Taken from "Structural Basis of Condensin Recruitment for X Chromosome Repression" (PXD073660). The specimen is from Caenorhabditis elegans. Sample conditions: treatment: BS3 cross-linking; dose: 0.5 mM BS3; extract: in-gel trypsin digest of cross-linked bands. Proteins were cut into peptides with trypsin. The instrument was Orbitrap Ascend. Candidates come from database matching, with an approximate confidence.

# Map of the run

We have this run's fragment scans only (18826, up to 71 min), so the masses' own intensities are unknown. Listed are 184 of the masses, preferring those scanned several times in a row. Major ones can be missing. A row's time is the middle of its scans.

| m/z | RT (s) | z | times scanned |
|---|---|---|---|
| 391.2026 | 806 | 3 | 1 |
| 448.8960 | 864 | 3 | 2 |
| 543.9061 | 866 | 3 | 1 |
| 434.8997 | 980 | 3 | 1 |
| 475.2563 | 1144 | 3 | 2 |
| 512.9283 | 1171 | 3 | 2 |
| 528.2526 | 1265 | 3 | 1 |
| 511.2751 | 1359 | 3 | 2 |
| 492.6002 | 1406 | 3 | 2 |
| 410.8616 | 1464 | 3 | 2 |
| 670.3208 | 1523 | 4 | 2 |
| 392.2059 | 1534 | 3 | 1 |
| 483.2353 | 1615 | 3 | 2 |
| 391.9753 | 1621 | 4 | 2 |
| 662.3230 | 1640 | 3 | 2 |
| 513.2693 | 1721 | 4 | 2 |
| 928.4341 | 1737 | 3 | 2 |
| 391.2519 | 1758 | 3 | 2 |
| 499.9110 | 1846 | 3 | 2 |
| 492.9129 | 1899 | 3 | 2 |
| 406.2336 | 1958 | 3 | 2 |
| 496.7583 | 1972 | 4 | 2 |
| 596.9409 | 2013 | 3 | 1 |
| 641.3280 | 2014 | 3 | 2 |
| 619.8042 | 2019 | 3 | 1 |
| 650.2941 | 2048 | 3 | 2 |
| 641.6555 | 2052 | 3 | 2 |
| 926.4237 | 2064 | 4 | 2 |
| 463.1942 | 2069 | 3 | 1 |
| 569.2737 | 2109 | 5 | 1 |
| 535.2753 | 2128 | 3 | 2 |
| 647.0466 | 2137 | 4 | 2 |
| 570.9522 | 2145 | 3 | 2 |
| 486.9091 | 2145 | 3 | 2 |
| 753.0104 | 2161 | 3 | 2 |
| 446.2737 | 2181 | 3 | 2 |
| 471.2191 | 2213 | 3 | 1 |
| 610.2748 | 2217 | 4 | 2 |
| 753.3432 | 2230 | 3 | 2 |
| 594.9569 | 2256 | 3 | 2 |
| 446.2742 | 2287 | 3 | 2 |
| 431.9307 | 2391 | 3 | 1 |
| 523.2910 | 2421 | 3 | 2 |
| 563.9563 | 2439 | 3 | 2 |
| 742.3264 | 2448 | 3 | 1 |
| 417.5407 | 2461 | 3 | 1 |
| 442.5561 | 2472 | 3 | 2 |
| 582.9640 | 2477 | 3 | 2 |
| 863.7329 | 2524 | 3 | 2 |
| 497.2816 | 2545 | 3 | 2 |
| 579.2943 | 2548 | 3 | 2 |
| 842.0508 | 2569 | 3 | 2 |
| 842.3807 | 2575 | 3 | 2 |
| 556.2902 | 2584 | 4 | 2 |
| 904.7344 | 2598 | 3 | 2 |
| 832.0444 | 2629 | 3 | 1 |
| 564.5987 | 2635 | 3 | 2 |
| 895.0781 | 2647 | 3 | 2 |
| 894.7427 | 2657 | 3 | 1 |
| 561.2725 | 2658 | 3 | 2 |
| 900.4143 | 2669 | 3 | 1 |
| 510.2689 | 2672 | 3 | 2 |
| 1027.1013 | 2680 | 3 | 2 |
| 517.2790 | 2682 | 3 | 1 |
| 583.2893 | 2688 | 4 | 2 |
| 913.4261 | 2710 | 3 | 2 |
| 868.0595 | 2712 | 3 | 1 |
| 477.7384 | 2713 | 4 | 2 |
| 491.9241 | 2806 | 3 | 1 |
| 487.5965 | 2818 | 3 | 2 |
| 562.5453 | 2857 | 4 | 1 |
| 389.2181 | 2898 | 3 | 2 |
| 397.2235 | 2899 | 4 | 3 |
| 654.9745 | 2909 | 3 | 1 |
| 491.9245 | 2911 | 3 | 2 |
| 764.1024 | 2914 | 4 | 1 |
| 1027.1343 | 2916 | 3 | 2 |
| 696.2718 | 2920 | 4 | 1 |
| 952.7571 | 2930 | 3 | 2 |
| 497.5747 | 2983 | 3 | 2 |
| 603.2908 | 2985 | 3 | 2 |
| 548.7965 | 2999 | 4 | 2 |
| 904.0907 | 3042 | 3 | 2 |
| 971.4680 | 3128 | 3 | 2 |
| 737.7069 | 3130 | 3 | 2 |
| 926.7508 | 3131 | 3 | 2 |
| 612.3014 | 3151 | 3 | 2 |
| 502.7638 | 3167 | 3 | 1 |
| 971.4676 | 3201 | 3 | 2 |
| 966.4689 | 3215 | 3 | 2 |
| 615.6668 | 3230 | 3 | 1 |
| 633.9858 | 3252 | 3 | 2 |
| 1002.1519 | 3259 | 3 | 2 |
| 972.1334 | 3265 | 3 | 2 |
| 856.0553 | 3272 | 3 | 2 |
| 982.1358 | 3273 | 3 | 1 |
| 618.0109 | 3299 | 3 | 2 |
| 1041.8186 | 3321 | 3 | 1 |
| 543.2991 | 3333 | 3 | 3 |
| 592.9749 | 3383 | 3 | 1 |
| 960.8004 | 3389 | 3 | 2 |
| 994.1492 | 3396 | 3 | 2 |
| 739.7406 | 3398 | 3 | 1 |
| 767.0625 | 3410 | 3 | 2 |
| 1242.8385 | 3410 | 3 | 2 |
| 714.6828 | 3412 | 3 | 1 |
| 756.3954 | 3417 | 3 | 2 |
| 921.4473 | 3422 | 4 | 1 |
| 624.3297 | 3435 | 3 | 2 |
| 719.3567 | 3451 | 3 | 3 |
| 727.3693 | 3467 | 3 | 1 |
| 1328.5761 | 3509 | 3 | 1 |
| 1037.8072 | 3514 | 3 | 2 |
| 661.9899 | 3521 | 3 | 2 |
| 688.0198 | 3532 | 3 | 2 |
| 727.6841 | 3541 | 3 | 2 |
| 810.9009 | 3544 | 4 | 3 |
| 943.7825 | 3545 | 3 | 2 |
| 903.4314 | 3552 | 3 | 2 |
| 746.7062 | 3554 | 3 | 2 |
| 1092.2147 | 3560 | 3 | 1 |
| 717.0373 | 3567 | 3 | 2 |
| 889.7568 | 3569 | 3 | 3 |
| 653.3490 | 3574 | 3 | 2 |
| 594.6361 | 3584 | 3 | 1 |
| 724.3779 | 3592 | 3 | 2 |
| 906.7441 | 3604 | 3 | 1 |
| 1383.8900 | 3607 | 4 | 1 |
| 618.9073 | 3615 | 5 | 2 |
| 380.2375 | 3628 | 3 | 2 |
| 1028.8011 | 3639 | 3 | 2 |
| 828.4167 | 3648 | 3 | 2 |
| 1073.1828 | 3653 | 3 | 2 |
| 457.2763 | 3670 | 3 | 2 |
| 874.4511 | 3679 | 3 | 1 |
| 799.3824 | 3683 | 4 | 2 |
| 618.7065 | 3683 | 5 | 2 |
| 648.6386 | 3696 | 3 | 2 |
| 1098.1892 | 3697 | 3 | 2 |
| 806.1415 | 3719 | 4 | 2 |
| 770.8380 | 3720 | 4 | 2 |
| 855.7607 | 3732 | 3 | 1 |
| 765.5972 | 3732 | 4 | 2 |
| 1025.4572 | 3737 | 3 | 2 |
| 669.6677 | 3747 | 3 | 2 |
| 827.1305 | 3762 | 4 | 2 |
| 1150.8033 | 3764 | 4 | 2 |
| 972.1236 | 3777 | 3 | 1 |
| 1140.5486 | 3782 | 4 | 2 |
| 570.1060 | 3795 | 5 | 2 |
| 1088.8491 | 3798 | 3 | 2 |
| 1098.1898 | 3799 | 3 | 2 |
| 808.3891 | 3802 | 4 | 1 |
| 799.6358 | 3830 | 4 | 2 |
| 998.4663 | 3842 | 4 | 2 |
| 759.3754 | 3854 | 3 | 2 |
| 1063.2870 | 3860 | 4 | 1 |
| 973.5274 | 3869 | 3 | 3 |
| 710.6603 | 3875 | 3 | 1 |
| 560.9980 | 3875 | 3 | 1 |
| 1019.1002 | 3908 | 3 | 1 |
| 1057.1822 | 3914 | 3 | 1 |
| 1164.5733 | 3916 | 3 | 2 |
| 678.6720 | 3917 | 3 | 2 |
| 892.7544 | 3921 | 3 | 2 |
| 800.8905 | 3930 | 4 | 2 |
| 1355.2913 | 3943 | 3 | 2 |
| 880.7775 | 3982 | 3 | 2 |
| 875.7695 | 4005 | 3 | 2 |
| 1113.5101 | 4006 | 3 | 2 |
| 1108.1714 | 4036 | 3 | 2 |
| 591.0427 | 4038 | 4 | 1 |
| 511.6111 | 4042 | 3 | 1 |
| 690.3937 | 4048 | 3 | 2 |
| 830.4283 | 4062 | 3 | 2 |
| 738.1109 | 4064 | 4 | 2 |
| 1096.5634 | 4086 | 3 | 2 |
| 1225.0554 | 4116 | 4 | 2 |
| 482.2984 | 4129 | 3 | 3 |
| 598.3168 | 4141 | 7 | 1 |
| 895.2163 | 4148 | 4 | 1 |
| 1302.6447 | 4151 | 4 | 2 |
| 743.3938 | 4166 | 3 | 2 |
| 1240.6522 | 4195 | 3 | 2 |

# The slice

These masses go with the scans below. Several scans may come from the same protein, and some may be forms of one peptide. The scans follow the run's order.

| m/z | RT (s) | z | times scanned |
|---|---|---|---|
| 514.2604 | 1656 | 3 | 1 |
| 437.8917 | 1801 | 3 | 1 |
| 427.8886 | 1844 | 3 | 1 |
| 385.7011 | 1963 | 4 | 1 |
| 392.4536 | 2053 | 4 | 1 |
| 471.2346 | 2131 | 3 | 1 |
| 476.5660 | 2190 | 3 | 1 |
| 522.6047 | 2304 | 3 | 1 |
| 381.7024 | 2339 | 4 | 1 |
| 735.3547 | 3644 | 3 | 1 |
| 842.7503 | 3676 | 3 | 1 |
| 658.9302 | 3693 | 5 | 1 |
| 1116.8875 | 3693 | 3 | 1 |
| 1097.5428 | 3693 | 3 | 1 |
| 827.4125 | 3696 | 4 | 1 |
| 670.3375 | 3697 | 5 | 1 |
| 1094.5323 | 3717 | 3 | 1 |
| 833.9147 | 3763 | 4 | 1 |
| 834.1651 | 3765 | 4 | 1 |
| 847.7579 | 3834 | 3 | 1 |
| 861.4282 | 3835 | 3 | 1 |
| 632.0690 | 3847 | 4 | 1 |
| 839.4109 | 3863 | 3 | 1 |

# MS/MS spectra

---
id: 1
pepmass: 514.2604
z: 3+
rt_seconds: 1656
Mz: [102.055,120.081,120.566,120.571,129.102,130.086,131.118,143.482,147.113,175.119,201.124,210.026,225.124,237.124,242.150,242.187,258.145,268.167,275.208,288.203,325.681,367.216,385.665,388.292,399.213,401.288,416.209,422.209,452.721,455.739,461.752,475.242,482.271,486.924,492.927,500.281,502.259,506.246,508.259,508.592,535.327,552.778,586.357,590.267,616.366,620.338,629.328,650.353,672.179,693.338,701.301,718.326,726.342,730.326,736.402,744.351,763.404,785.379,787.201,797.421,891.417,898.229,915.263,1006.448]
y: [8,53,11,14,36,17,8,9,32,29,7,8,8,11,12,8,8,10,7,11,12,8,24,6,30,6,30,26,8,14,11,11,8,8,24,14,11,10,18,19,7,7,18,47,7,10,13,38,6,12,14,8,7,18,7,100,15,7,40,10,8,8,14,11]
Possible sequences:
1. ERITEDFN[Deamidated]M[Oxidation]LKK, 99%
Protein: Mitotic chromosome and X-chromosome-associated protein mix-1 (mix-1, Q09591)
Identified fragments: 147.113 -> y1; 275.208 -> y2; 388.292 -> y3; 535.327 -> y4; 268.167 -> y4^2; 650.353 -> y5; 325.681 -> y5^2; 797.421 -> y6; 399.213 -> y6^2; 500.281 -> b4; 629.328 -> b5; 744.351 -> b6; 891.417 -> b7; 1006.448 -> b8; 129.102 -> y1-18; 130.086 -> y1-17; 586.357 -> y5-64; 367.216 -> y6-64^2; 482.271 -> b4-18; 726.342 -> b6-18; 102.055 -> a1; 492.927 -> p-64^3; 508.259 -> p-18^3; 242.187 -> internal-LK; 120.081 -> immonium F; 508.592 -> p-18^3 iso1

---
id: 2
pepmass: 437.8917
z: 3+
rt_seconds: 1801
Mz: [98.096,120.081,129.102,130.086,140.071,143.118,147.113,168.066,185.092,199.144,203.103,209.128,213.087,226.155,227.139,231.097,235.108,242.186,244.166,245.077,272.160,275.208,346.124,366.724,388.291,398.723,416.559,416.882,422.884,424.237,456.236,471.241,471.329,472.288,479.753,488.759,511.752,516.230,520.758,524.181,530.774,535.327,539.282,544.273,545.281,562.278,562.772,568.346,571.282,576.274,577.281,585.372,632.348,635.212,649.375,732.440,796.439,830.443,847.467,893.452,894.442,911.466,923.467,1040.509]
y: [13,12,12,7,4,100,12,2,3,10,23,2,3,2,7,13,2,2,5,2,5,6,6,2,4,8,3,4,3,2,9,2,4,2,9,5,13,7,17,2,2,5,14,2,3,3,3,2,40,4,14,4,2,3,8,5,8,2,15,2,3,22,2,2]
Against scan 1, this peptide measures about 229.11 Da lighter. Shared peaks include that scan's y1, y2, y3 and y4.
Possible sequences:
1. [Carbamidomethyl]-ITEDFNM[Oxidation]LKK, 85%
2. other, 15%
Protein: Mitotic chromosome and X-chromosome-associated protein mix-1 (mix-1, Q09591)
Identified fragments: 147.113 -> y1; 275.208 -> y2; 388.291 -> y3; 535.327 -> y4; 649.375 -> y5; 796.439 -> y6; 398.723 -> y6^2; 911.466 -> y7; 456.236 -> y7^2; 1040.509 -> y8; 520.758 -> y8^2; 571.282 -> y9^2; 272.160 -> b2; 516.230 -> b4; 129.102 -> y1-18; 130.086 -> y1-17; 471.329 -> y4-64; 585.372 -> y5-64; 632.348 -> y5-17; 732.440 -> y6-64; 366.724 -> y6-64^2; 847.467 -> y7-64; 893.452 -> y7-18; 894.442 -> y7-17; 424.237 -> y7-64^2; 488.759 -> y8-64^2; 511.752 -> y8-18^2; 539.282 -> y9-64^2; 562.278 -> y9-18^2; 562.772 -> y9-17^2; 143.118 -> a1; 244.166 -> a2; 416.559 -> p-64^3; 203.103 -> internal-TE-28; 213.087 -> internal-TE-18; 231.097 -> internal-TE; 242.186 -> internal-LK; 245.077 -> internal-ED; 346.124 -> internal-TED; 524.181 -> internal-DFNM[Oxidation]; 120.081 -> immonium F

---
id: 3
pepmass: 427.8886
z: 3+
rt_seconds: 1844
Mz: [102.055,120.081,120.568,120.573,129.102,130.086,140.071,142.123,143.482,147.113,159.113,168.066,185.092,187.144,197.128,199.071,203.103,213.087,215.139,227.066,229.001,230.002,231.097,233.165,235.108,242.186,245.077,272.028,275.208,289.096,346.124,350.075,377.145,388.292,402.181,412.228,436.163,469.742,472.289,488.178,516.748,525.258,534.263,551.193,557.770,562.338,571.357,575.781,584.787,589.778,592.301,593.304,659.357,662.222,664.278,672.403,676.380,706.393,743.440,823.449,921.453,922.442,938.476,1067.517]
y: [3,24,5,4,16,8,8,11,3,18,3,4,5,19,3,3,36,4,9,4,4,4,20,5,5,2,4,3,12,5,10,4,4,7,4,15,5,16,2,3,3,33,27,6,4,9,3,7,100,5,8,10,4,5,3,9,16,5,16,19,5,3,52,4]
Possible sequences: no reliable match

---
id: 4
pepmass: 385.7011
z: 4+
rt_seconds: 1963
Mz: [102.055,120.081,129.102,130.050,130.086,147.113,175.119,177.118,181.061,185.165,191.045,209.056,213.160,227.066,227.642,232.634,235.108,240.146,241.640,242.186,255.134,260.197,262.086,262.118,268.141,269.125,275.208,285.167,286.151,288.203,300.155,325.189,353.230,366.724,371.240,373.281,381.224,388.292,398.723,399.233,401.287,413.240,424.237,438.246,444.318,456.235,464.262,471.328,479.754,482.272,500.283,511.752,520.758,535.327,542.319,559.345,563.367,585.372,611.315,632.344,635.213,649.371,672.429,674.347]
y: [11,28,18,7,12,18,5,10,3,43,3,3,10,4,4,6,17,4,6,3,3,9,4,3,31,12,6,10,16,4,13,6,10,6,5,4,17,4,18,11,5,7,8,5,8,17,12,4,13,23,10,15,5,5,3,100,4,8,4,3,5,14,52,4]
Against scan 1, the neutral mass is about 0.98 Da lighter. The peaks in common include that scan's b4, y1, y2, y3 and y4. Shifted by that mass, divided by the ion's charge: scan 1's y5 to 649.371, y5^2 to 325.189, y6^2 to 398.723.
Possible sequences:
1. ERITEDFNM[Oxidation]LKK, 99%
Protein: Mitotic chromosome and X-chromosome-associated protein mix-1 (mix-1, Q09591)
Identified fragments: 147.113 -> y1; 275.208 -> y2; 388.292 -> y3; 535.327 -> y4; 649.371 -> y5; 325.189 -> y5^2; 398.723 -> y6^2; 456.235 -> y7^2; 520.758 -> y8^2; 286.151 -> b2; 399.233 -> b3; 500.283 -> b4; 129.102 -> y1-18; 130.086 -> y1-17; 471.328 -> y4-64; 585.372 -> y5-64; 632.344 -> y5-17; 366.724 -> y6-64^2; 424.237 -> y7-64^2; 511.752 -> y8-18^2; 268.141 -> b2-18; 269.125 -> b2-17; 381.224 -> b3-18; 482.272 -> b4-18; 241.640 -> b4-18^2; 611.315 -> b5-18; 102.055 -> a1; 371.240 -> a3; 242.186 -> internal-LK; 262.086 -> internal-NM[Oxidation]; 262.118 -> internal-FN; 120.081 -> immonium F

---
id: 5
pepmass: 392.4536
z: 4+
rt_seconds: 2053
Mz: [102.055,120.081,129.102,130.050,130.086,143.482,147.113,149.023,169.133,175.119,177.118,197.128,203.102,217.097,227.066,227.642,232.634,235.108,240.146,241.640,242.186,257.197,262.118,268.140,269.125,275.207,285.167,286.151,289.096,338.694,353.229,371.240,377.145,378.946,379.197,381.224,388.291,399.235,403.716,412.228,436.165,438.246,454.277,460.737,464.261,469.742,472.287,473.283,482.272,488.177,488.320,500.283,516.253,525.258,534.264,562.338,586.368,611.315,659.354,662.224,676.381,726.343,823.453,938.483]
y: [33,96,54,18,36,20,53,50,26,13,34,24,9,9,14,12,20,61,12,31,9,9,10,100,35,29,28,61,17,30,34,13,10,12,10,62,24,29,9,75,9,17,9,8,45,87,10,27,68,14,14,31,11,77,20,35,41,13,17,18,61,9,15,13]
Possible sequences: no confident match

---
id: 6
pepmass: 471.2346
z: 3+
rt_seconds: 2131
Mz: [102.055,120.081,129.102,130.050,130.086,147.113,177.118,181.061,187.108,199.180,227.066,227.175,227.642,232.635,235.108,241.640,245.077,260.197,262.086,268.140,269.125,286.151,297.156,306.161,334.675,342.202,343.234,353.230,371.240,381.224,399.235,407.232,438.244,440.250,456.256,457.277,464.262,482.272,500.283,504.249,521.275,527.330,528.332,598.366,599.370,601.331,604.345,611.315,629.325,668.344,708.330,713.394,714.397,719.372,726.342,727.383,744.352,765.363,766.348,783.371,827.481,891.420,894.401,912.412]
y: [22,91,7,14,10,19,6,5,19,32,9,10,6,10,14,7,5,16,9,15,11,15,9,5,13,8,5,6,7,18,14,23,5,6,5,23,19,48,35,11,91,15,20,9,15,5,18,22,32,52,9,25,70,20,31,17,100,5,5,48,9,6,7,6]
Relative to scan 4, the neutral mass is about 128.09 Da lighter. The peaks in common include that scan's b2, b3, b4 and y1. Moved by the same mass, divided by the ion's charge: that scan's y3 to 260.197 (y2 here), y4 to 407.232 (y3 here), y5 to 521.275 (y4 here), y6^2 to 334.675 (y5^2 here).
Possible sequences:
1. ERITEDFNM[Oxidation]LK, 99%
Protein: Mitotic chromosome and X-chromosome-associated protein mix-1 (mix-1, Q09591)
Identified fragments: 147.113 -> y1; 260.197 -> y2; 407.232 -> y3; 521.275 -> y4; 668.344 -> y5; 334.675 -> y5^2; 783.371 -> y6; 912.412 -> y7; 286.151 -> b2; 399.235 -> b3; 500.283 -> b4; 629.325 -> b5; 744.352 -> b6; 891.420 -> b7; 129.102 -> y1-18; 130.086 -> y1-17; 343.234 -> y3-64; 457.277 -> y4-64; 504.249 -> y4-17; 604.345 -> y5-64; 719.372 -> y6-64; 765.363 -> y6-18; 766.348 -> y6-17; 894.401 -> y7-18; 268.140 -> b2-18; 269.125 -> b2-17; 381.224 -> b3-18; 482.272 -> b4-18; 241.640 -> b4-18^2; 611.315 -> b5-18; 306.161 -> b5-18^2; 726.342 -> b6-18; 102.055 -> a1; 371.240 -> a3; 601.331 -> a5; 227.066 -> internal-ED-18; 245.077 -> internal-ED; 262.086 -> internal-NM[Oxidation]; 120.081 -> immonium F

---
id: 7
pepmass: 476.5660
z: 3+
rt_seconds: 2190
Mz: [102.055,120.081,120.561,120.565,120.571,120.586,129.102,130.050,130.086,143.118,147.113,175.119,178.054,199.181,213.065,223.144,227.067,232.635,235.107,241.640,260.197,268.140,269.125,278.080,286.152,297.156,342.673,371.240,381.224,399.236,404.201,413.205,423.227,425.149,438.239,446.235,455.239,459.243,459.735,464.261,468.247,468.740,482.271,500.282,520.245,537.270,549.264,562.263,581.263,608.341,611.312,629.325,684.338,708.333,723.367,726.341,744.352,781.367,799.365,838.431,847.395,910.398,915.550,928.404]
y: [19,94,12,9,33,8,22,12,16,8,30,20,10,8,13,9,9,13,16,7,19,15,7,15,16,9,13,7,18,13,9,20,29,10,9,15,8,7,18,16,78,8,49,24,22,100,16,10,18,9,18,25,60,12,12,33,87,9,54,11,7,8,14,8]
Compared with scan 6, the neutral mass is about 15.99 Da heavier. The peaks in common include that scan's b2, b3, b4, b5, b6, y1 and y2. Shifted by that mass, divided by the ion's charge: scan 6's y3 to 423.227, y4 to 537.270, y5 to 684.338, y5^2 to 342.673, y6 to 799.365.
Possible sequences:
1. ERITEDFNM[Dioxidation]LK, 90%
Protein: Mitotic chromosome and X-chromosome-associated protein mix-1 (mix-1, Q09591)
Identified fragments: 147.113 -> y1; 260.197 -> y2; 423.227 -> y3; 537.270 -> y4; 684.338 -> y5; 342.673 -> y5^2; 799.365 -> y6; 928.404 -> y7; 286.152 -> b2; 399.236 -> b3; 500.282 -> b4; 629.325 -> b5; 744.352 -> b6; 129.102 -> y1-18; 130.086 -> y1-17; 520.245 -> y4-17; 910.398 -> y7-18; 268.140 -> b2-18; 269.125 -> b2-17; 381.224 -> b3-18; 482.271 -> b4-18; 241.640 -> b4-18^2; 611.312 -> b5-18; 726.341 -> b6-18; 102.055 -> a1; 371.240 -> a3; 278.080 -> internal-NM[Dioxidation]; 425.149 -> internal-FNM[Dioxidation]; 120.081 -> immonium F

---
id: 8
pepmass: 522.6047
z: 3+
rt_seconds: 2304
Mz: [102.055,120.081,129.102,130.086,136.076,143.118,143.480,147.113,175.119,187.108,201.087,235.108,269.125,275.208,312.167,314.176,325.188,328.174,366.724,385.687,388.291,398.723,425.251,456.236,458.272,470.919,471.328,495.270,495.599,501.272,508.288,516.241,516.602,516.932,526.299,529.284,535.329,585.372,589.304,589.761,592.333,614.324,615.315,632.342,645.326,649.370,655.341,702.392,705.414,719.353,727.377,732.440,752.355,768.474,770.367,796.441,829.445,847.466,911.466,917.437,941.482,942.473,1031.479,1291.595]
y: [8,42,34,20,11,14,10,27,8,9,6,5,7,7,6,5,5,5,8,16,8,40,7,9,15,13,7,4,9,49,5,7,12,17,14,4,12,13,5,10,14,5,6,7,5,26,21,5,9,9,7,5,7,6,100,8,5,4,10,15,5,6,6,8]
Compared with scan 4, this peptide measures about 26.02 Da heavier. The peaks in common include scan 4's y1, y2, y3, y4, y5, y5^2, y6^2 and y7^2. Moved by the same mass: that scan's b2 to 312.167, b3 to 425.251, b4 to 526.299.
Possible sequences:
1. [Delta:H(2)C(2)]-ERITEDFNM[Oxidation]LKK, 75%
2. other, 25%
Protein: Mitotic chromosome and X-chromosome-associated protein mix-1 (mix-1, Q09591), if the peptide is right
Identified fragments: 147.113 -> y1; 275.208 -> y2; 388.291 -> y3; 535.329 -> y4; 649.370 -> y5; 325.188 -> y5^2; 796.441 -> y6; 398.723 -> y6^2; 911.466 -> y7; 456.236 -> y7^2; 470.919 -> y11^3; 312.167 -> b2; 425.251 -> b3; 526.299 -> b4; 655.341 -> b5; 328.174 -> b5^2; 770.367 -> b6; 385.687 -> b6^2; 917.437 -> b7; 1031.479 -> b8; 516.241 -> b8^2; 589.761 -> b9^2; 1291.595 -> b10; 129.102 -> y1-18; 130.086 -> y1-17; 471.328 -> y4-64; 585.372 -> y5-64; 632.342 -> y5-17; 732.440 -> y6-64; 366.724 -> y6-64^2; 847.466 -> y7-64; 508.288 -> b4-18; 752.355 -> b6-18; 501.272 -> p-64^3; 516.602 -> p-18^3; 516.932 -> p-17^3; 102.055 -> immonium E; 120.081 -> immonium F

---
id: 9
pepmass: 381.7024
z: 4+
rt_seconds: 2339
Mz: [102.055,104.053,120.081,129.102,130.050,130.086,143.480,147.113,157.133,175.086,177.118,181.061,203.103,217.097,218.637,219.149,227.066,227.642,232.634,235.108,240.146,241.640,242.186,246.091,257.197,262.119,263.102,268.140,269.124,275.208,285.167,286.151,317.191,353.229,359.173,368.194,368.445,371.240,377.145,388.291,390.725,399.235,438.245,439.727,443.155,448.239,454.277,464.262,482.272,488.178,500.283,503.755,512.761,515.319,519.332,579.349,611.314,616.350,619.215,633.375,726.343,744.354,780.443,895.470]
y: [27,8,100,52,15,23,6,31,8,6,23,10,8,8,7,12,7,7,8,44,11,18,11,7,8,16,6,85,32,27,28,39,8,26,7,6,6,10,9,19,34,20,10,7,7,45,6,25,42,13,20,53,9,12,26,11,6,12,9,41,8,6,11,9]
Against scan 4, this peptide measures about 15.99 Da lighter. The peaks in common include that scan's b2, b3, b4, y1, y2 and y3. Shifted by that mass, divided by the ion's charge: scan 4's y4 to 519.332, y5 to 633.375, y5^2 to 317.191, y6^2 to 390.725, y7^2 to 448.239.
Possible sequences:
1. ERITEDFNMLKK, 99%
Protein: Mitotic chromosome and X-chromosome-associated protein mix-1 (mix-1, Q09591)
Identified fragments: 147.113 -> y1; 275.208 -> y2; 388.291 -> y3; 519.332 -> y4; 633.375 -> y5; 317.191 -> y5^2; 780.443 -> y6; 390.725 -> y6^2; 895.470 -> y7; 448.239 -> y7^2; 512.761 -> y8^2; 286.151 -> b2; 399.235 -> b3; 500.283 -> b4; 744.354 -> b6; 129.102 -> y1-18; 130.086 -> y1-17; 257.197 -> y2-18; 616.350 -> y5-17; 439.727 -> y7-17^2; 503.755 -> y8-18^2; 268.140 -> b2-18; 269.124 -> b2-17; 482.272 -> b4-18; 241.640 -> b4-18^2; 611.314 -> b5-18; 726.343 -> b6-18; 102.055 -> a1; 371.240 -> a3; 235.108 -> internal-DF-28; 242.186 -> internal-LK; 246.091 -> internal-NM; 262.119 -> internal-FN; 263.102 -> internal-DF; 359.173 -> internal-NML; 377.145 -> internal-DFN; 104.053 -> immonium M; 120.081 -> immonium F

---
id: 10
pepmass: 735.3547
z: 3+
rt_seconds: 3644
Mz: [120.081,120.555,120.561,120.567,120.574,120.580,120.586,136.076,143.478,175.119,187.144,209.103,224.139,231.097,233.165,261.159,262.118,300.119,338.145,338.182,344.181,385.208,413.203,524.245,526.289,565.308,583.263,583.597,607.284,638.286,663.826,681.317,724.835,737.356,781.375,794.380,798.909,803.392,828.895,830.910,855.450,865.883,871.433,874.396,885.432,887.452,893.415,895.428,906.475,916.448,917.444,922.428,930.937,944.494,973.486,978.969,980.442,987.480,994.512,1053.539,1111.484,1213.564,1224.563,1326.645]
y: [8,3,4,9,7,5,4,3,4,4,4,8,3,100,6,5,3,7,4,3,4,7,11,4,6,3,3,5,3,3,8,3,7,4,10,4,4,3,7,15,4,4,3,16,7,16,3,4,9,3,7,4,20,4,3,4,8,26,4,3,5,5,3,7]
Possible sequences:
1. AHESVNKDFGQIFNC[Carbamidomethyl]LLPD, 99%
Protein: Mitotic chromosome and X-chromosome-associated protein mix-1 (mix-1, Q09591)
Identified fragments: 231.097 -> y2; 344.181 -> y3; 209.103 -> b2; 338.145 -> b3; 524.245 -> b5; 638.286 -> b6; 1213.564 -> b11; 607.284 -> b11^2; 1326.645 -> b12; 663.826 -> b12^2; 737.356 -> b13^2; 794.380 -> b14^2; 874.396 -> b15^2; 930.937 -> b16^2; 987.480 -> b17^2; 973.486 -> y8-18; 865.883 -> b15-17^2; 922.428 -> b16-17^2; 978.969 -> b17-17^2; 233.165 -> internal-IF-28; 261.159 -> internal-IF; 262.118 -> internal-FN; 120.081 -> immonium F

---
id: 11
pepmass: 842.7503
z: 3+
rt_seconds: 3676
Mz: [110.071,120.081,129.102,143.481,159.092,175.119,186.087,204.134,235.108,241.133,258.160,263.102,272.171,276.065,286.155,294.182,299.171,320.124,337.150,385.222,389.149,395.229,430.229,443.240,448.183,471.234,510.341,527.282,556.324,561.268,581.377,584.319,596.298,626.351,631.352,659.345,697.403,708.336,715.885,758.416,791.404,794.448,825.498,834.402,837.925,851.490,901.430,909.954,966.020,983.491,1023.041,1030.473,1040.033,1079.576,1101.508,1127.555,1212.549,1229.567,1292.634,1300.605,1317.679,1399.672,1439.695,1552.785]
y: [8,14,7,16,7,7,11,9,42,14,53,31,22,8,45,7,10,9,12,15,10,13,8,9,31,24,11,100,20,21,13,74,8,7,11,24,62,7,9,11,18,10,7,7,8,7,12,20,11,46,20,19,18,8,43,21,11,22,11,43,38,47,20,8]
Possible sequences:
1. DFGQIFN[Deamidated]C[Carbamidomethyl]LLPDAHASLVPPEGK, 95%
Protein: Mitotic chromosome and X-chromosome-associated protein mix-1 (mix-1, Q09591)
Identified fragments: 204.134 -> y2; 430.229 -> y4; 527.282 -> y5; 626.351 -> y6; 1317.679 -> y13; 659.345 -> y13^2; 715.885 -> y14^2; 909.954 -> y17^2; 983.491 -> y18^2; 1040.033 -> y19^2; 263.102 -> b2; 320.124 -> b3; 448.183 -> b4; 561.268 -> b5; 708.336 -> b6; 129.102 -> y1-18; 235.108 -> a2; 294.182 -> internal-VPP; 299.171 -> internal-GQI; 389.149 -> internal-N[Deamidated]C[Carbamidomethyl]L; 110.071 -> immonium H; 120.081 -> immonium F

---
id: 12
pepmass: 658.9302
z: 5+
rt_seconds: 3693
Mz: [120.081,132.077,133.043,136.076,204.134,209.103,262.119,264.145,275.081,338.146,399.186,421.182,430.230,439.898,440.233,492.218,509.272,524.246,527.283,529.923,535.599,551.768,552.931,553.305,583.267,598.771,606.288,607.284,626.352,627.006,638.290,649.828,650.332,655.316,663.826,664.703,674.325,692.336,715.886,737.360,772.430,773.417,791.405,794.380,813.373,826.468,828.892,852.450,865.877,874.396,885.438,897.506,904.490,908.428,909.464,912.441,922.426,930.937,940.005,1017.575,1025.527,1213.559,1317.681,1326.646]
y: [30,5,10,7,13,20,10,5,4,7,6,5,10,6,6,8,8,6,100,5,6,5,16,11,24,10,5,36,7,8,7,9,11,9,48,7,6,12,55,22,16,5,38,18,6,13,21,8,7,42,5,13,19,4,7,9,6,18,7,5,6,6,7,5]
Compared with scan 10, the neutral mass is about 1086.57 Da heavier. Recurring here: that scan's b11, b11^2, b12, b12^2, b13^2, b14^2, b15^2 and b16^2. Shifted by that mass: that scan's y2 to 1317.681 (y13 here).
Possible sequences:
1. AHESVNKDFGQIFNC[Carbamidomethyl]LLPDAHASLVPPEGK, 99%
Protein: Mitotic chromosome and X-chromosome-associated protein mix-1 (mix-1, Q09591)
Identified fragments: 204.134 -> y2; 430.230 -> y4; 527.283 -> y5; 264.145 -> y5^2; 626.352 -> y6; 826.468 -> y8; 897.506 -> y9; 553.305 -> y11^2; 1317.681 -> y13; 439.898 -> y13^3; 715.886 -> y14^2; 772.430 -> y15^2; 852.450 -> y16^2; 909.464 -> y17^2; 209.103 -> b2; 338.146 -> b3; 524.246 -> b5; 638.290 -> b6; 1213.559 -> b11; 607.284 -> b11^2; 1326.646 -> b12; 663.826 -> b12^2; 737.360 -> b13^2; 794.380 -> b14^2; 529.923 -> b14^3; 874.396 -> b15^2; 583.267 -> b15^3; 930.937 -> b16^2; 509.272 -> y5-18; 598.771 -> b11-17^2; 655.316 -> b12-17^2; 865.877 -> b15-17^2; 922.426 -> b16-17^2; 262.119 -> internal-FN; 275.081 -> internal-NC[Carbamidomethyl]; 421.182 -> internal-PDAH; 492.218 -> internal-PDAHA; 120.081 -> immonium F; 133.043 -> immonium C(cam); 440.233 -> y13^3 iso1

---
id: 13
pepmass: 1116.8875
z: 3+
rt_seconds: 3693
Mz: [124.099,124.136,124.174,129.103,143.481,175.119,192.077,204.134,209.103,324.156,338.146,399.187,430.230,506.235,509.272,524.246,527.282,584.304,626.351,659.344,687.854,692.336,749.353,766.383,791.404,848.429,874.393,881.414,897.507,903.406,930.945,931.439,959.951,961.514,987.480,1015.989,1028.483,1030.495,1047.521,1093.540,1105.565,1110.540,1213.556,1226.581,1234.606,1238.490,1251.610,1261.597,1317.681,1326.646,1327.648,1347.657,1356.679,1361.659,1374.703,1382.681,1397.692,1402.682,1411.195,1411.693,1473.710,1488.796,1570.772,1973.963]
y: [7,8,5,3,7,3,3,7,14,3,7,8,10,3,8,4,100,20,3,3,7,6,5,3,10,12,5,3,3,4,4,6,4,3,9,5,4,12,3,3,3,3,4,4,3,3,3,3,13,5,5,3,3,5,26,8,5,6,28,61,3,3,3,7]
Possible sequences: not identified

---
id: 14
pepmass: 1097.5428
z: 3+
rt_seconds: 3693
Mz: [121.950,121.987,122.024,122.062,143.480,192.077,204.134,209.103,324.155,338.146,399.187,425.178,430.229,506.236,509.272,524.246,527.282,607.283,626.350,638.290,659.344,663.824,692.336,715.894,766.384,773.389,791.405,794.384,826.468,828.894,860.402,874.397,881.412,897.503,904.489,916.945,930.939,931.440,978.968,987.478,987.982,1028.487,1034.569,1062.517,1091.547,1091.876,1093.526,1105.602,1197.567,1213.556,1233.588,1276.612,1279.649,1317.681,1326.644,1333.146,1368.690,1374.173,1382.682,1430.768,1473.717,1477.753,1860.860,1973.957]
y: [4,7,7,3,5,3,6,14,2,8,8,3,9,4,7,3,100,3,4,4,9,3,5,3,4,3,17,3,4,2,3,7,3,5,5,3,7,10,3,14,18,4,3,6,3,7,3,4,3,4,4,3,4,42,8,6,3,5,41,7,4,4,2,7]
The same neutral mass as scan 12, in a different charge state and at about the same time. Recurring here: that scan's b16^2, y2, y4, y5, y6, y8, y9 and y13.
Possible sequences:
1. AHESVNKDFGQIFNC[Carbamidomethyl]LLPDAHASLVPPEGK, 99%
Protein: Mitotic chromosome and X-chromosome-associated protein mix-1 (mix-1, Q09591)
Identified fragments: 204.134 -> y2; 430.229 -> y4; 527.282 -> y5; 626.350 -> y6; 826.468 -> y8; 897.503 -> y9; 1034.569 -> y10; 1105.602 -> y11; 1317.681 -> y13; 659.344 -> y13^2; 1430.768 -> y14; 209.103 -> b2; 338.146 -> b3; 425.178 -> b4; 524.246 -> b5; 638.290 -> b6; 766.384 -> b7; 881.412 -> b8; 1028.487 -> b9; 1213.556 -> b11; 607.283 -> b11^2; 1326.644 -> b12; 663.824 -> b12^2; 1473.717 -> b13; 794.384 -> b14^2; 874.397 -> b15^2; 1860.860 -> b16; 930.939 -> b16^2; 1973.957 -> b17; 987.478 -> b17^2; 1093.526 -> b19^2; 1197.567 -> b21^2; 1276.612 -> b23^2; 1333.146 -> b24^2; 1382.682 -> b25^2; 509.272 -> y5-18; 506.236 -> b5-18; 978.968 -> b17-17^2; 1374.173 -> b25-17^2; 1091.547 -> p-18^3; 1091.876 -> p-17^3; 324.155 -> internal-PPE; 931.440 -> b16^2 iso1; 987.982 -> b17^2 iso1

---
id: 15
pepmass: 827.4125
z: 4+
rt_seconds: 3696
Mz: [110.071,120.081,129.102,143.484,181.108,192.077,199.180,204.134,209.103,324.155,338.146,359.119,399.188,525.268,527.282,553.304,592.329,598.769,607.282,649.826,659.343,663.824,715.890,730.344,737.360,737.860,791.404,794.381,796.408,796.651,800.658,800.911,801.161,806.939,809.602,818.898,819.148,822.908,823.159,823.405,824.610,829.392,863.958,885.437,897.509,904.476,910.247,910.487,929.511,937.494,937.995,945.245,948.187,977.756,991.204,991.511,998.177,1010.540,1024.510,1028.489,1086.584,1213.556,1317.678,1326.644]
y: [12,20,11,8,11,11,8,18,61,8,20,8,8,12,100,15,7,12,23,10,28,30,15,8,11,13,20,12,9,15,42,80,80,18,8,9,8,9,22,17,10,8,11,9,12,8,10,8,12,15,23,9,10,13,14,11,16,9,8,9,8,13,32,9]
Possible sequences: unknown

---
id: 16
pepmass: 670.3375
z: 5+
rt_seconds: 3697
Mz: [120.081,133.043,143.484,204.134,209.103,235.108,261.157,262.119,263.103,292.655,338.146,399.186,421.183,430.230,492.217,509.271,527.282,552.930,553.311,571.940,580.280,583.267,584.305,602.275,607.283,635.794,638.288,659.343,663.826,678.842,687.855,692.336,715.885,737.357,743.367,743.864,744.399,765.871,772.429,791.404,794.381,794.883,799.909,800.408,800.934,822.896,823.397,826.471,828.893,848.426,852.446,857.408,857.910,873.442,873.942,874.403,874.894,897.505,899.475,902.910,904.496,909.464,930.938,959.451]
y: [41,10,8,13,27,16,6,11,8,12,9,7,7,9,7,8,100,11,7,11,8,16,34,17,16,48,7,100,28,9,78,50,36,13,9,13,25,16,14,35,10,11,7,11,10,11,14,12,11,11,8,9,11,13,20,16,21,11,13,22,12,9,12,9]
Compared with scan 12, this peptide measures about 57.04 Da heavier. Shared peaks include that scan's y4, y5, y8, y9, y14^2, y15^2, y16^2 and y17^2. Moved by the same mass, divided by the ion's charge: that scan's b11^2 to 635.794, b12^2 to 692.336, b13^2 to 765.871, b14^2 to 822.896, b15^2 to 902.910.
Possible sequences:
1. AHESVNK[Carbamidomethyl]DFGQIFNC[Carbamidomethyl]LLPDAHASLVPPEGK, 55%
2. AHESVNKD[Carbamidomethyl]FGQIFNC[Carbamidomethyl]LLPDAHASLVPPEGK, 15%
3. other, 30%
Protein: Mitotic chromosome and X-chromosome-associated protein mix-1 (mix-1, Q09591), if the peptide is right
Identified fragments under the best match: 204.134 -> y2; 430.230 -> y4; 527.282 -> y5; 826.471 -> y8; 897.505 -> y9; 659.343 -> y13^2; 715.885 -> y14^2; 772.429 -> y15^2; 852.446 -> y16^2; 909.464 -> y17^2; 209.103 -> b2; 338.146 -> b3; 638.288 -> b6; 635.794 -> b11^2; 692.336 -> b12^2; 765.871 -> b13^2; 822.896 -> b14^2; 902.910 -> b15^2; 602.275 -> b15^3; 959.451 -> b16^2; 509.271 -> y5-18; 235.108 -> internal-DF-28; 262.119 -> internal-FN; 263.103 -> internal-DF; 421.183 -> internal-PDAH; 492.217 -> internal-PDAHA; 120.081 -> immonium F; 133.043 -> immonium C(cam); 823.397 -> b14^2 iso1

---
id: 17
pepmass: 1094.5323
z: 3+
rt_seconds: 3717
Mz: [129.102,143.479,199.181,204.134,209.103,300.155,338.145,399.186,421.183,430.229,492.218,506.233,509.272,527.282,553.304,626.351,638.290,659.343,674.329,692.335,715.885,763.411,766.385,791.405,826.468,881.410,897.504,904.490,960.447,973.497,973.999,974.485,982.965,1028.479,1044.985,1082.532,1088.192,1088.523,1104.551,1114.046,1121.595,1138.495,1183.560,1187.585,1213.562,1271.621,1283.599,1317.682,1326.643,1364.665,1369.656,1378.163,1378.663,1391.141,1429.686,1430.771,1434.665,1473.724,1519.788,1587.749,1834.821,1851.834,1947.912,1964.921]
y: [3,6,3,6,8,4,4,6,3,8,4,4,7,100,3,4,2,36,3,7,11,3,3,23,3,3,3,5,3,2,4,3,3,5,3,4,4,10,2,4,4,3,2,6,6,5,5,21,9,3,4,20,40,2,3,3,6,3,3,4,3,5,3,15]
Compared with scan 14, this peptide measures about 9.03 Da lighter. Shared peaks include that scan's y4, y5, y6, y8, y9, y13, y13^2 and y14. Shifted by that mass, divided by the ion's charge: that scan's b16 to 1851.834, b17 to 1964.921, b17^2 to 982.965, b25^2 to 1378.163.
Possible sequences:
1. AHESVNKDFGQIFNC[Trioxidation]LLPDAHASLVPPEGK, 85%
2. other, 15%
Protein: Mitotic chromosome and X-chromosome-associated protein mix-1 (mix-1, Q09591)
Identified fragments: 204.134 -> y2; 430.229 -> y4; 527.282 -> y5; 626.351 -> y6; 826.468 -> y8; 897.504 -> y9; 553.304 -> y11^2; 1317.682 -> y13; 659.343 -> y13^2; 1430.771 -> y14; 715.885 -> y14^2; 209.103 -> b2; 338.145 -> b3; 638.290 -> b6; 766.385 -> b7; 881.410 -> b8; 1028.479 -> b9; 1213.562 -> b11; 1326.643 -> b12; 1473.724 -> b13; 1587.749 -> b14; 1851.834 -> b16; 1964.921 -> b17; 982.965 -> b17^2; 1378.163 -> b25^2; 129.102 -> y1-18; 509.272 -> y5-18; 506.233 -> b5-18; 1834.821 -> b16-17; 1369.656 -> b25-17^2; 1088.523 -> p-18^3; 421.183 -> internal-PDAH; 492.218 -> internal-PDAHA; 1378.663 -> b25^2 iso1

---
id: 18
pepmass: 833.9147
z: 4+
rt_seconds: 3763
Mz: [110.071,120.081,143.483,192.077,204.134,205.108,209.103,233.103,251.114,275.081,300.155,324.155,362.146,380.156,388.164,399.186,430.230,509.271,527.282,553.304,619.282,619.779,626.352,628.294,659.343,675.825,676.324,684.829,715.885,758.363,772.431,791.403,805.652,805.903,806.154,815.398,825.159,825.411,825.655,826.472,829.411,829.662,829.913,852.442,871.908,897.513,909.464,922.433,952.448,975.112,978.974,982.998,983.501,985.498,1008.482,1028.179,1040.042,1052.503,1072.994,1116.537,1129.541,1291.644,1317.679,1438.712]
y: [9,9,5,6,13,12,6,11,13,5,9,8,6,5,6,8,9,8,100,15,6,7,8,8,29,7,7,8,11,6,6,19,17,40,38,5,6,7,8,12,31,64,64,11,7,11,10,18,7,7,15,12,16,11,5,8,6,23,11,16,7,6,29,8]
Compared with scan 12, this peptide measures about 42.02 Da heavier. The peaks in common include scan 12's y6, y8, y11^2, y13, y14^2, y15^2, y16^2 and y17^2. Moved by the same mass, divided by the ion's charge: that scan's b2 to 251.114, b3 to 380.156, b11^2 to 628.294, b12^2 to 684.829, b13^2 to 758.363.
Possible sequences:
1. [Acetyl]-AHESVNKDFGQIFNC[Carbamidomethyl]LLPDAHASLVPPEGK, 50%
2. other, 50%
Protein: Mitotic chromosome and X-chromosome-associated protein mix-1 (mix-1, Q09591), if the peptide is right
Identified fragments: 204.134 -> y2; 430.230 -> y4; 527.282 -> y5; 626.352 -> y6; 826.472 -> y8; 553.304 -> y11^2; 1317.679 -> y13; 659.343 -> y13^2; 715.885 -> y14^2; 772.431 -> y15^2; 852.442 -> y16^2; 909.464 -> y17^2; 982.998 -> y18^2; 1028.179 -> y28^3; 805.652 -> y29^4; 251.114 -> b2; 380.156 -> b3; 628.294 -> b11^2; 684.829 -> b12^2; 758.363 -> b13^2; 1008.482 -> b17^2; 509.271 -> y5-18; 233.103 -> b2-18; 362.146 -> b3-18; 619.282 -> b11-18^2; 619.779 -> b11-17^2; 675.825 -> b12-18^2; 676.324 -> b12-17^2; 829.411 -> p-18^4; 829.662 -> p-17^4; 209.103 -> internal-AH; 275.081 -> internal-NC[Carbamidomethyl]; 324.155 -> internal-PPE; 388.164 -> internal-NC[Carbamidomethyl]L; 110.071 -> immonium H; 120.081 -> immonium F; 805.903 -> y29^4 iso1; 806.154 -> y29^4 iso2; 829.913 -> p-17^4 iso1; 983.501 -> y18^2 iso1

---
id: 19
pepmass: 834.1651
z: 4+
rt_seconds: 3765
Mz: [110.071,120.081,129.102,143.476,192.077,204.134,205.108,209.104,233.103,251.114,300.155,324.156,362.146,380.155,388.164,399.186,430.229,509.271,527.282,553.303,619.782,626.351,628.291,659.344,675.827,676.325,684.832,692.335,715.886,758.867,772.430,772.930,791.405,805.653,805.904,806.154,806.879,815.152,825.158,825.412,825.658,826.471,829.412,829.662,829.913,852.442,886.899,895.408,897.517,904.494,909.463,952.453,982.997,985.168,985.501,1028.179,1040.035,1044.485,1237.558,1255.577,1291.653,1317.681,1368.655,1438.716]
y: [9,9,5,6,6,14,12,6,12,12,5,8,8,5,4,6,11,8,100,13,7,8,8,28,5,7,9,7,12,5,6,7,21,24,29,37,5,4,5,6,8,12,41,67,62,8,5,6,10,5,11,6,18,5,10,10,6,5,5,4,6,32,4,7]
Possible sequences:
1. AHESVNK[Carbamyl]DFGQIFNC[Carbamidomethyl]LLPDAHASLVPPEGK, 45%
2. other, 55%
Protein: Mitotic chromosome and X-chromosome-associated protein mix-1 (mix-1, Q09591), if the peptide is right
Identified fragments: 204.134 -> y2; 430.229 -> y4; 527.282 -> y5; 626.351 -> y6; 826.471 -> y8; 553.303 -> y11^2; 1317.681 -> y13; 659.344 -> y13^2; 715.886 -> y14^2; 772.430 -> y15^2; 852.442 -> y16^2; 909.463 -> y17^2; 982.997 -> y18^2; 209.104 -> b2; 758.867 -> b13^2; 129.102 -> y1-18; 509.271 -> y5-18; 619.782 -> b11-18^2; 676.325 -> b12-18^2; 806.879 -> b14-18^2; 886.899 -> b15-18^2; 829.662 -> p-18^4; 829.913 -> p-17^4; 324.156 -> internal-PPE; 388.164 -> internal-NC[Carbamidomethyl]L; 110.071 -> immonium H; 120.081 -> immonium F; 772.930 -> y15^2 iso1

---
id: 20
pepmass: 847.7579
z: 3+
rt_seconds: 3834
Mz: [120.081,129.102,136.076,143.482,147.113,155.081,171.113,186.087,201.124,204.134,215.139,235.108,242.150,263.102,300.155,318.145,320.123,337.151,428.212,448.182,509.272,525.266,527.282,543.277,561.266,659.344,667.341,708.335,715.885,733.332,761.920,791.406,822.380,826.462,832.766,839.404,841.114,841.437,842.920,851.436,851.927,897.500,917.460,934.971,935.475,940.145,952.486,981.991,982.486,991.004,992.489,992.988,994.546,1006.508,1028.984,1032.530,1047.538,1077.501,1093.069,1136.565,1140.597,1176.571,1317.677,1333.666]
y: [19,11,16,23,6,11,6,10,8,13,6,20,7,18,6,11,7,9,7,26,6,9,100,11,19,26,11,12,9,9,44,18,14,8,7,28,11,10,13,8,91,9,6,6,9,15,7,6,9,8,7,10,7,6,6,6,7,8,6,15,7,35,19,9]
Possible sequences: no peptide assigned

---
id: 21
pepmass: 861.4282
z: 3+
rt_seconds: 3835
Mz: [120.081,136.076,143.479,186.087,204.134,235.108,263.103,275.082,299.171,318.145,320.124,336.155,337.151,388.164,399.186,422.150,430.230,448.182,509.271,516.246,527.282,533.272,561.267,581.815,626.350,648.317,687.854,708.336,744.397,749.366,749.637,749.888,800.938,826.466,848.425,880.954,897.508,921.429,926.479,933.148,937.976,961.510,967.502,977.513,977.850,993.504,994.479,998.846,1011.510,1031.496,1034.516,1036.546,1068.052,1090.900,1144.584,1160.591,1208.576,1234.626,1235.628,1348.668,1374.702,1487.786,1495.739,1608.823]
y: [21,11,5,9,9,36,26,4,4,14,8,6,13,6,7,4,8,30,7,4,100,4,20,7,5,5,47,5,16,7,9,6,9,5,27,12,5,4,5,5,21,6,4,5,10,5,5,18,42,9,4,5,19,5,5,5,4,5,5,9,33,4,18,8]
Compared with scan 11, this peptide measures about 56.03 Da heavier. The peaks in common include scan 11's b3, b4, b5, b6, y2, y4, y5 and y6. Moved by the same mass, divided by the ion's charge: that scan's y17^2 to 937.976, y18^2 to 1011.510, y19^2 to 1068.052.
Possible sequences:
1. DFGQIFNC[Carbamidomethyl]LLPDAH[Carbamidomethyl]ASLVPPEGK, 70%
2. other, 30%
Protein: Mitotic chromosome and X-chromosome-associated protein mix-1 (mix-1, Q09591), if the peptide is right
Identified fragments: 204.134 -> y2; 430.230 -> y4; 527.282 -> y5; 626.350 -> y6; 826.466 -> y8; 897.508 -> y9; 581.815 -> y11^2; 1374.702 -> y13; 687.854 -> y13^2; 1487.786 -> y14; 744.397 -> y14^2; 800.938 -> y15^2; 880.954 -> y16^2; 937.976 -> y17^2; 1011.510 -> y18^2; 1068.052 -> y19^2; 1160.591 -> y21^2; 263.103 -> b2; 320.124 -> b3; 448.182 -> b4; 561.267 -> b5; 708.336 -> b6; 1208.576 -> b10; 509.271 -> y5-18; 235.108 -> a2; 533.272 -> a5; 186.087 -> internal-GQ; 275.082 -> internal-NC[Carbamidomethyl]; 299.171 -> internal-GQI; 388.164 -> internal-NC[Carbamidomethyl]L; 422.150 -> internal-FNC[Carbamidomethyl]; 120.081 -> immonium F

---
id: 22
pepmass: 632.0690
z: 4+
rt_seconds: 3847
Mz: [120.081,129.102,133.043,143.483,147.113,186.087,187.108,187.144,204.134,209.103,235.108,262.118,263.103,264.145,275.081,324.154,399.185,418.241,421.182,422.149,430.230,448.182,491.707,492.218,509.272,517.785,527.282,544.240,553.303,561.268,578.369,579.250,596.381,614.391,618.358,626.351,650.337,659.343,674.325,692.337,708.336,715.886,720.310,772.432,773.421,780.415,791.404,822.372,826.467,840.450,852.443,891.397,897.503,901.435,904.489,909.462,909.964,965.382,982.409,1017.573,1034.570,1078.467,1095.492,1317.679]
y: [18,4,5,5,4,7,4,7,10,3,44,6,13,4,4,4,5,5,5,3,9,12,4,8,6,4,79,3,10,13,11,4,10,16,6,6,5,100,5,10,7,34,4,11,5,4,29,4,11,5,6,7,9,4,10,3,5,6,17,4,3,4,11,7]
Against scan 11, the neutral mass is about 0.98 Da lighter. The peaks in common include that scan's b6, y2, y4, y5, y6, y13, y13^2 and y14^2. Shifted by that mass, divided by the ion's charge: scan 11's y17^2 to 909.462.
Possible sequences:
1. DFGQIFNC[Carbamidomethyl]LLPDAHASLVPPEGK, 99%
Protein: Mitotic chromosome and X-chromosome-associated protein mix-1 (mix-1, Q09591)
Identified fragments: 147.113 -> y1; 204.134 -> y2; 430.230 -> y4; 527.282 -> y5; 264.145 -> y5^2; 626.351 -> y6; 826.467 -> y8; 897.503 -> y9; 1034.570 -> y10; 517.785 -> y10^2; 553.303 -> y11^2; 1317.679 -> y13; 659.343 -> y13^2; 715.886 -> y14^2; 772.432 -> y15^2; 852.443 -> y16^2; 909.462 -> y17^2; 263.103 -> b2; 448.182 -> b4; 561.268 -> b5; 708.336 -> b6; 822.372 -> b7; 982.409 -> b8; 1095.492 -> b9; 129.102 -> y1-18; 187.108 -> y2-17; 509.272 -> y5-18; 650.337 -> y13-18^2; 544.240 -> b5-17; 965.382 -> b8-17; 1078.467 -> b9-17; 235.108 -> a2; 186.087 -> internal-GQ; 209.103 -> internal-AH; 262.118 -> internal-FN; 275.081 -> internal-NC[Carbamidomethyl]; 324.154 -> internal-PPE; 421.182 -> internal-PDAH; 422.149 -> internal-FNC[Carbamidomethyl]; 492.218 -> internal-PDAHA; 579.250 -> internal-PDAHAS; 120.081 -> immonium F; 133.043 -> immonium C(cam); 909.964 -> y17^2 iso1

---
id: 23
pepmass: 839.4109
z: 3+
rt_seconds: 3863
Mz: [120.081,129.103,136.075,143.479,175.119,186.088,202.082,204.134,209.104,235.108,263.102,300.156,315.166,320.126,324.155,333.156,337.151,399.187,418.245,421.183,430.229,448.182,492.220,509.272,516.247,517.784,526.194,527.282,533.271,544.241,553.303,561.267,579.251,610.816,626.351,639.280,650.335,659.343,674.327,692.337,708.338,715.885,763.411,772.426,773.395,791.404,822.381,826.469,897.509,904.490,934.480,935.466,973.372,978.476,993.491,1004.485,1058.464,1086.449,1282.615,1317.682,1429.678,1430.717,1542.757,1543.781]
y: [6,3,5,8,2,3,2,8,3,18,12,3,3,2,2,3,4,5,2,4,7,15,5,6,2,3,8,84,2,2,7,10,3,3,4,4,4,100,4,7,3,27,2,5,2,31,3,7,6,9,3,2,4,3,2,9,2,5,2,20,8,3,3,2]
Compared with scan 22, this peptide measures about 9.04 Da lighter. The peaks in common include scan 22's y8, y9, y10^2, y11^2, y13, y13^2, y14^2 and y15^2. Shifted by that mass: scan 22's b8 to 973.372, b9 to 1086.449.
Possible sequences:
1. DFGQIFNC[Trioxidation]LLPDAHASLVPPEGK, 90%
Protein: Mitotic chromosome and X-chromosome-associated protein mix-1 (mix-1, Q09591)
Identified fragments: 204.134 -> y2; 430.229 -> y4; 527.282 -> y5; 626.351 -> y6; 826.469 -> y8; 897.509 -> y9; 517.784 -> y10^2; 553.303 -> y11^2; 610.816 -> y12^2; 1317.682 -> y13; 659.343 -> y13^2; 715.885 -> y14^2; 772.426 -> y15^2; 978.476 -> y18^2; 263.102 -> b2; 320.126 -> b3; 448.182 -> b4; 561.267 -> b5; 708.338 -> b6; 822.381 -> b7; 973.372 -> b8; 1086.449 -> b9; 129.103 -> y1-18; 315.166 -> y3-18; 509.272 -> y5-18; 650.335 -> y13-18^2; 544.241 -> b5-17; 235.108 -> a2; 533.271 -> a5; 1058.464 -> a9; 186.088 -> internal-GQ; 209.104 -> internal-AH; 324.155 -> internal-PPE; 333.156 -> internal-FGQ; 421.183 -> internal-PDAH; 492.220 -> internal-PDAHA; 526.194 -> internal-IFNC[Trioxidation]; 579.251 -> internal-PDAHAS; 120.081 -> immonium F

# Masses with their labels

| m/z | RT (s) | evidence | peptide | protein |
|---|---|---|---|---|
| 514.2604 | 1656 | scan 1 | ERITEDFN[Deamidated]M[Oxidation]LKK | mix-1 |
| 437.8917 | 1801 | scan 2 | [Carbamidomethyl]-ITEDFNM[Oxidation]LKK | mix-1 |
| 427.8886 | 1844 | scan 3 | unknown | - |
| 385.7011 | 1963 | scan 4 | ERITEDFNM[Oxidation]LKK | mix-1 |
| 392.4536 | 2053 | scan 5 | unknown | - |
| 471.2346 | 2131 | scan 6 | ERITEDFNM[Oxidation]LK | mix-1 |
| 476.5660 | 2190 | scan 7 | ERITEDFNM[Dioxidation]LK | mix-1 |
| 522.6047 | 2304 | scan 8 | [Delta:H(2)C(2)]-ERITEDFNM[Oxidation]LKK (uncertain) | mix-1, if the peptide is right |
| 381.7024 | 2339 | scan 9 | ERITEDFNMLKK | mix-1 |
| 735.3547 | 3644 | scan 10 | AHESVNKDFGQIFNC[Carbamidomethyl]LLPD | mix-1 |
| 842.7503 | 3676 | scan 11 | DFGQIFN[Deamidated]C[Carbamidomethyl]LLPDAHASLVPPEGK | mix-1 |
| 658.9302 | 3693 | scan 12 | AHESVNKDFGQIFNC[Carbamidomethyl]LLPDAHASLVPPEGK | mix-1 |
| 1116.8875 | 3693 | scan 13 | unknown | - |
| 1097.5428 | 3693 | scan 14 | AHESVNKDFGQIFNC[Carbamidomethyl]LLPDAHASLVPPEGK | mix-1 |
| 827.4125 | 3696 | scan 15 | unknown | - |
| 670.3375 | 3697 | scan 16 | AHESVNK[Carbamidomethyl]DFGQIFNC[Carbamidomethyl]LLPDAHASLVPPEGK (uncertain) | mix-1, if the peptide is right |
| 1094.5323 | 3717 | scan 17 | AHESVNKDFGQIFNC[Trioxidation]LLPDAHASLVPPEGK | mix-1 |
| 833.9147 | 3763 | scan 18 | [Acetyl]-AHESVNKDFGQIFNC[Carbamidomethyl]LLPDAHASLVPPEGK (uncertain) | mix-1, if the peptide is right |
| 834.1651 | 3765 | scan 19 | AHESVNK[Carbamyl]DFGQIFNC[Carbamidomethyl]LLPDAHASLVPPEGK (only a guess) | mix-1, if the peptide is right |
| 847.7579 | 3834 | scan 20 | unknown | - |
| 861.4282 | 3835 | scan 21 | DFGQIFNC[Carbamidomethyl]LLPDAH[Carbamidomethyl]ASLVPPEGK (uncertain) | mix-1, if the peptide is right |
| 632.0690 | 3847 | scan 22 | DFGQIFNC[Carbamidomethyl]LLPDAHASLVPPEGK | mix-1 |
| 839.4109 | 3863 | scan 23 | DFGQIFNC[Trioxidation]LLPDAHASLVPPEGK | mix-1 |

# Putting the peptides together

- Scans 1, 2, 4, 6, 7, 9, 10, 11, 12, 14, 17, 22 and 23: 6 peptides of Mitotic chromosome and X-chromosome-associated protein mix-1 (mix-1, Q09591). These scans cover residues 1021-1032 and 1048-1077 of its 1244 residues. Scans 8, 16, 18, 19 and 21 may belong here too.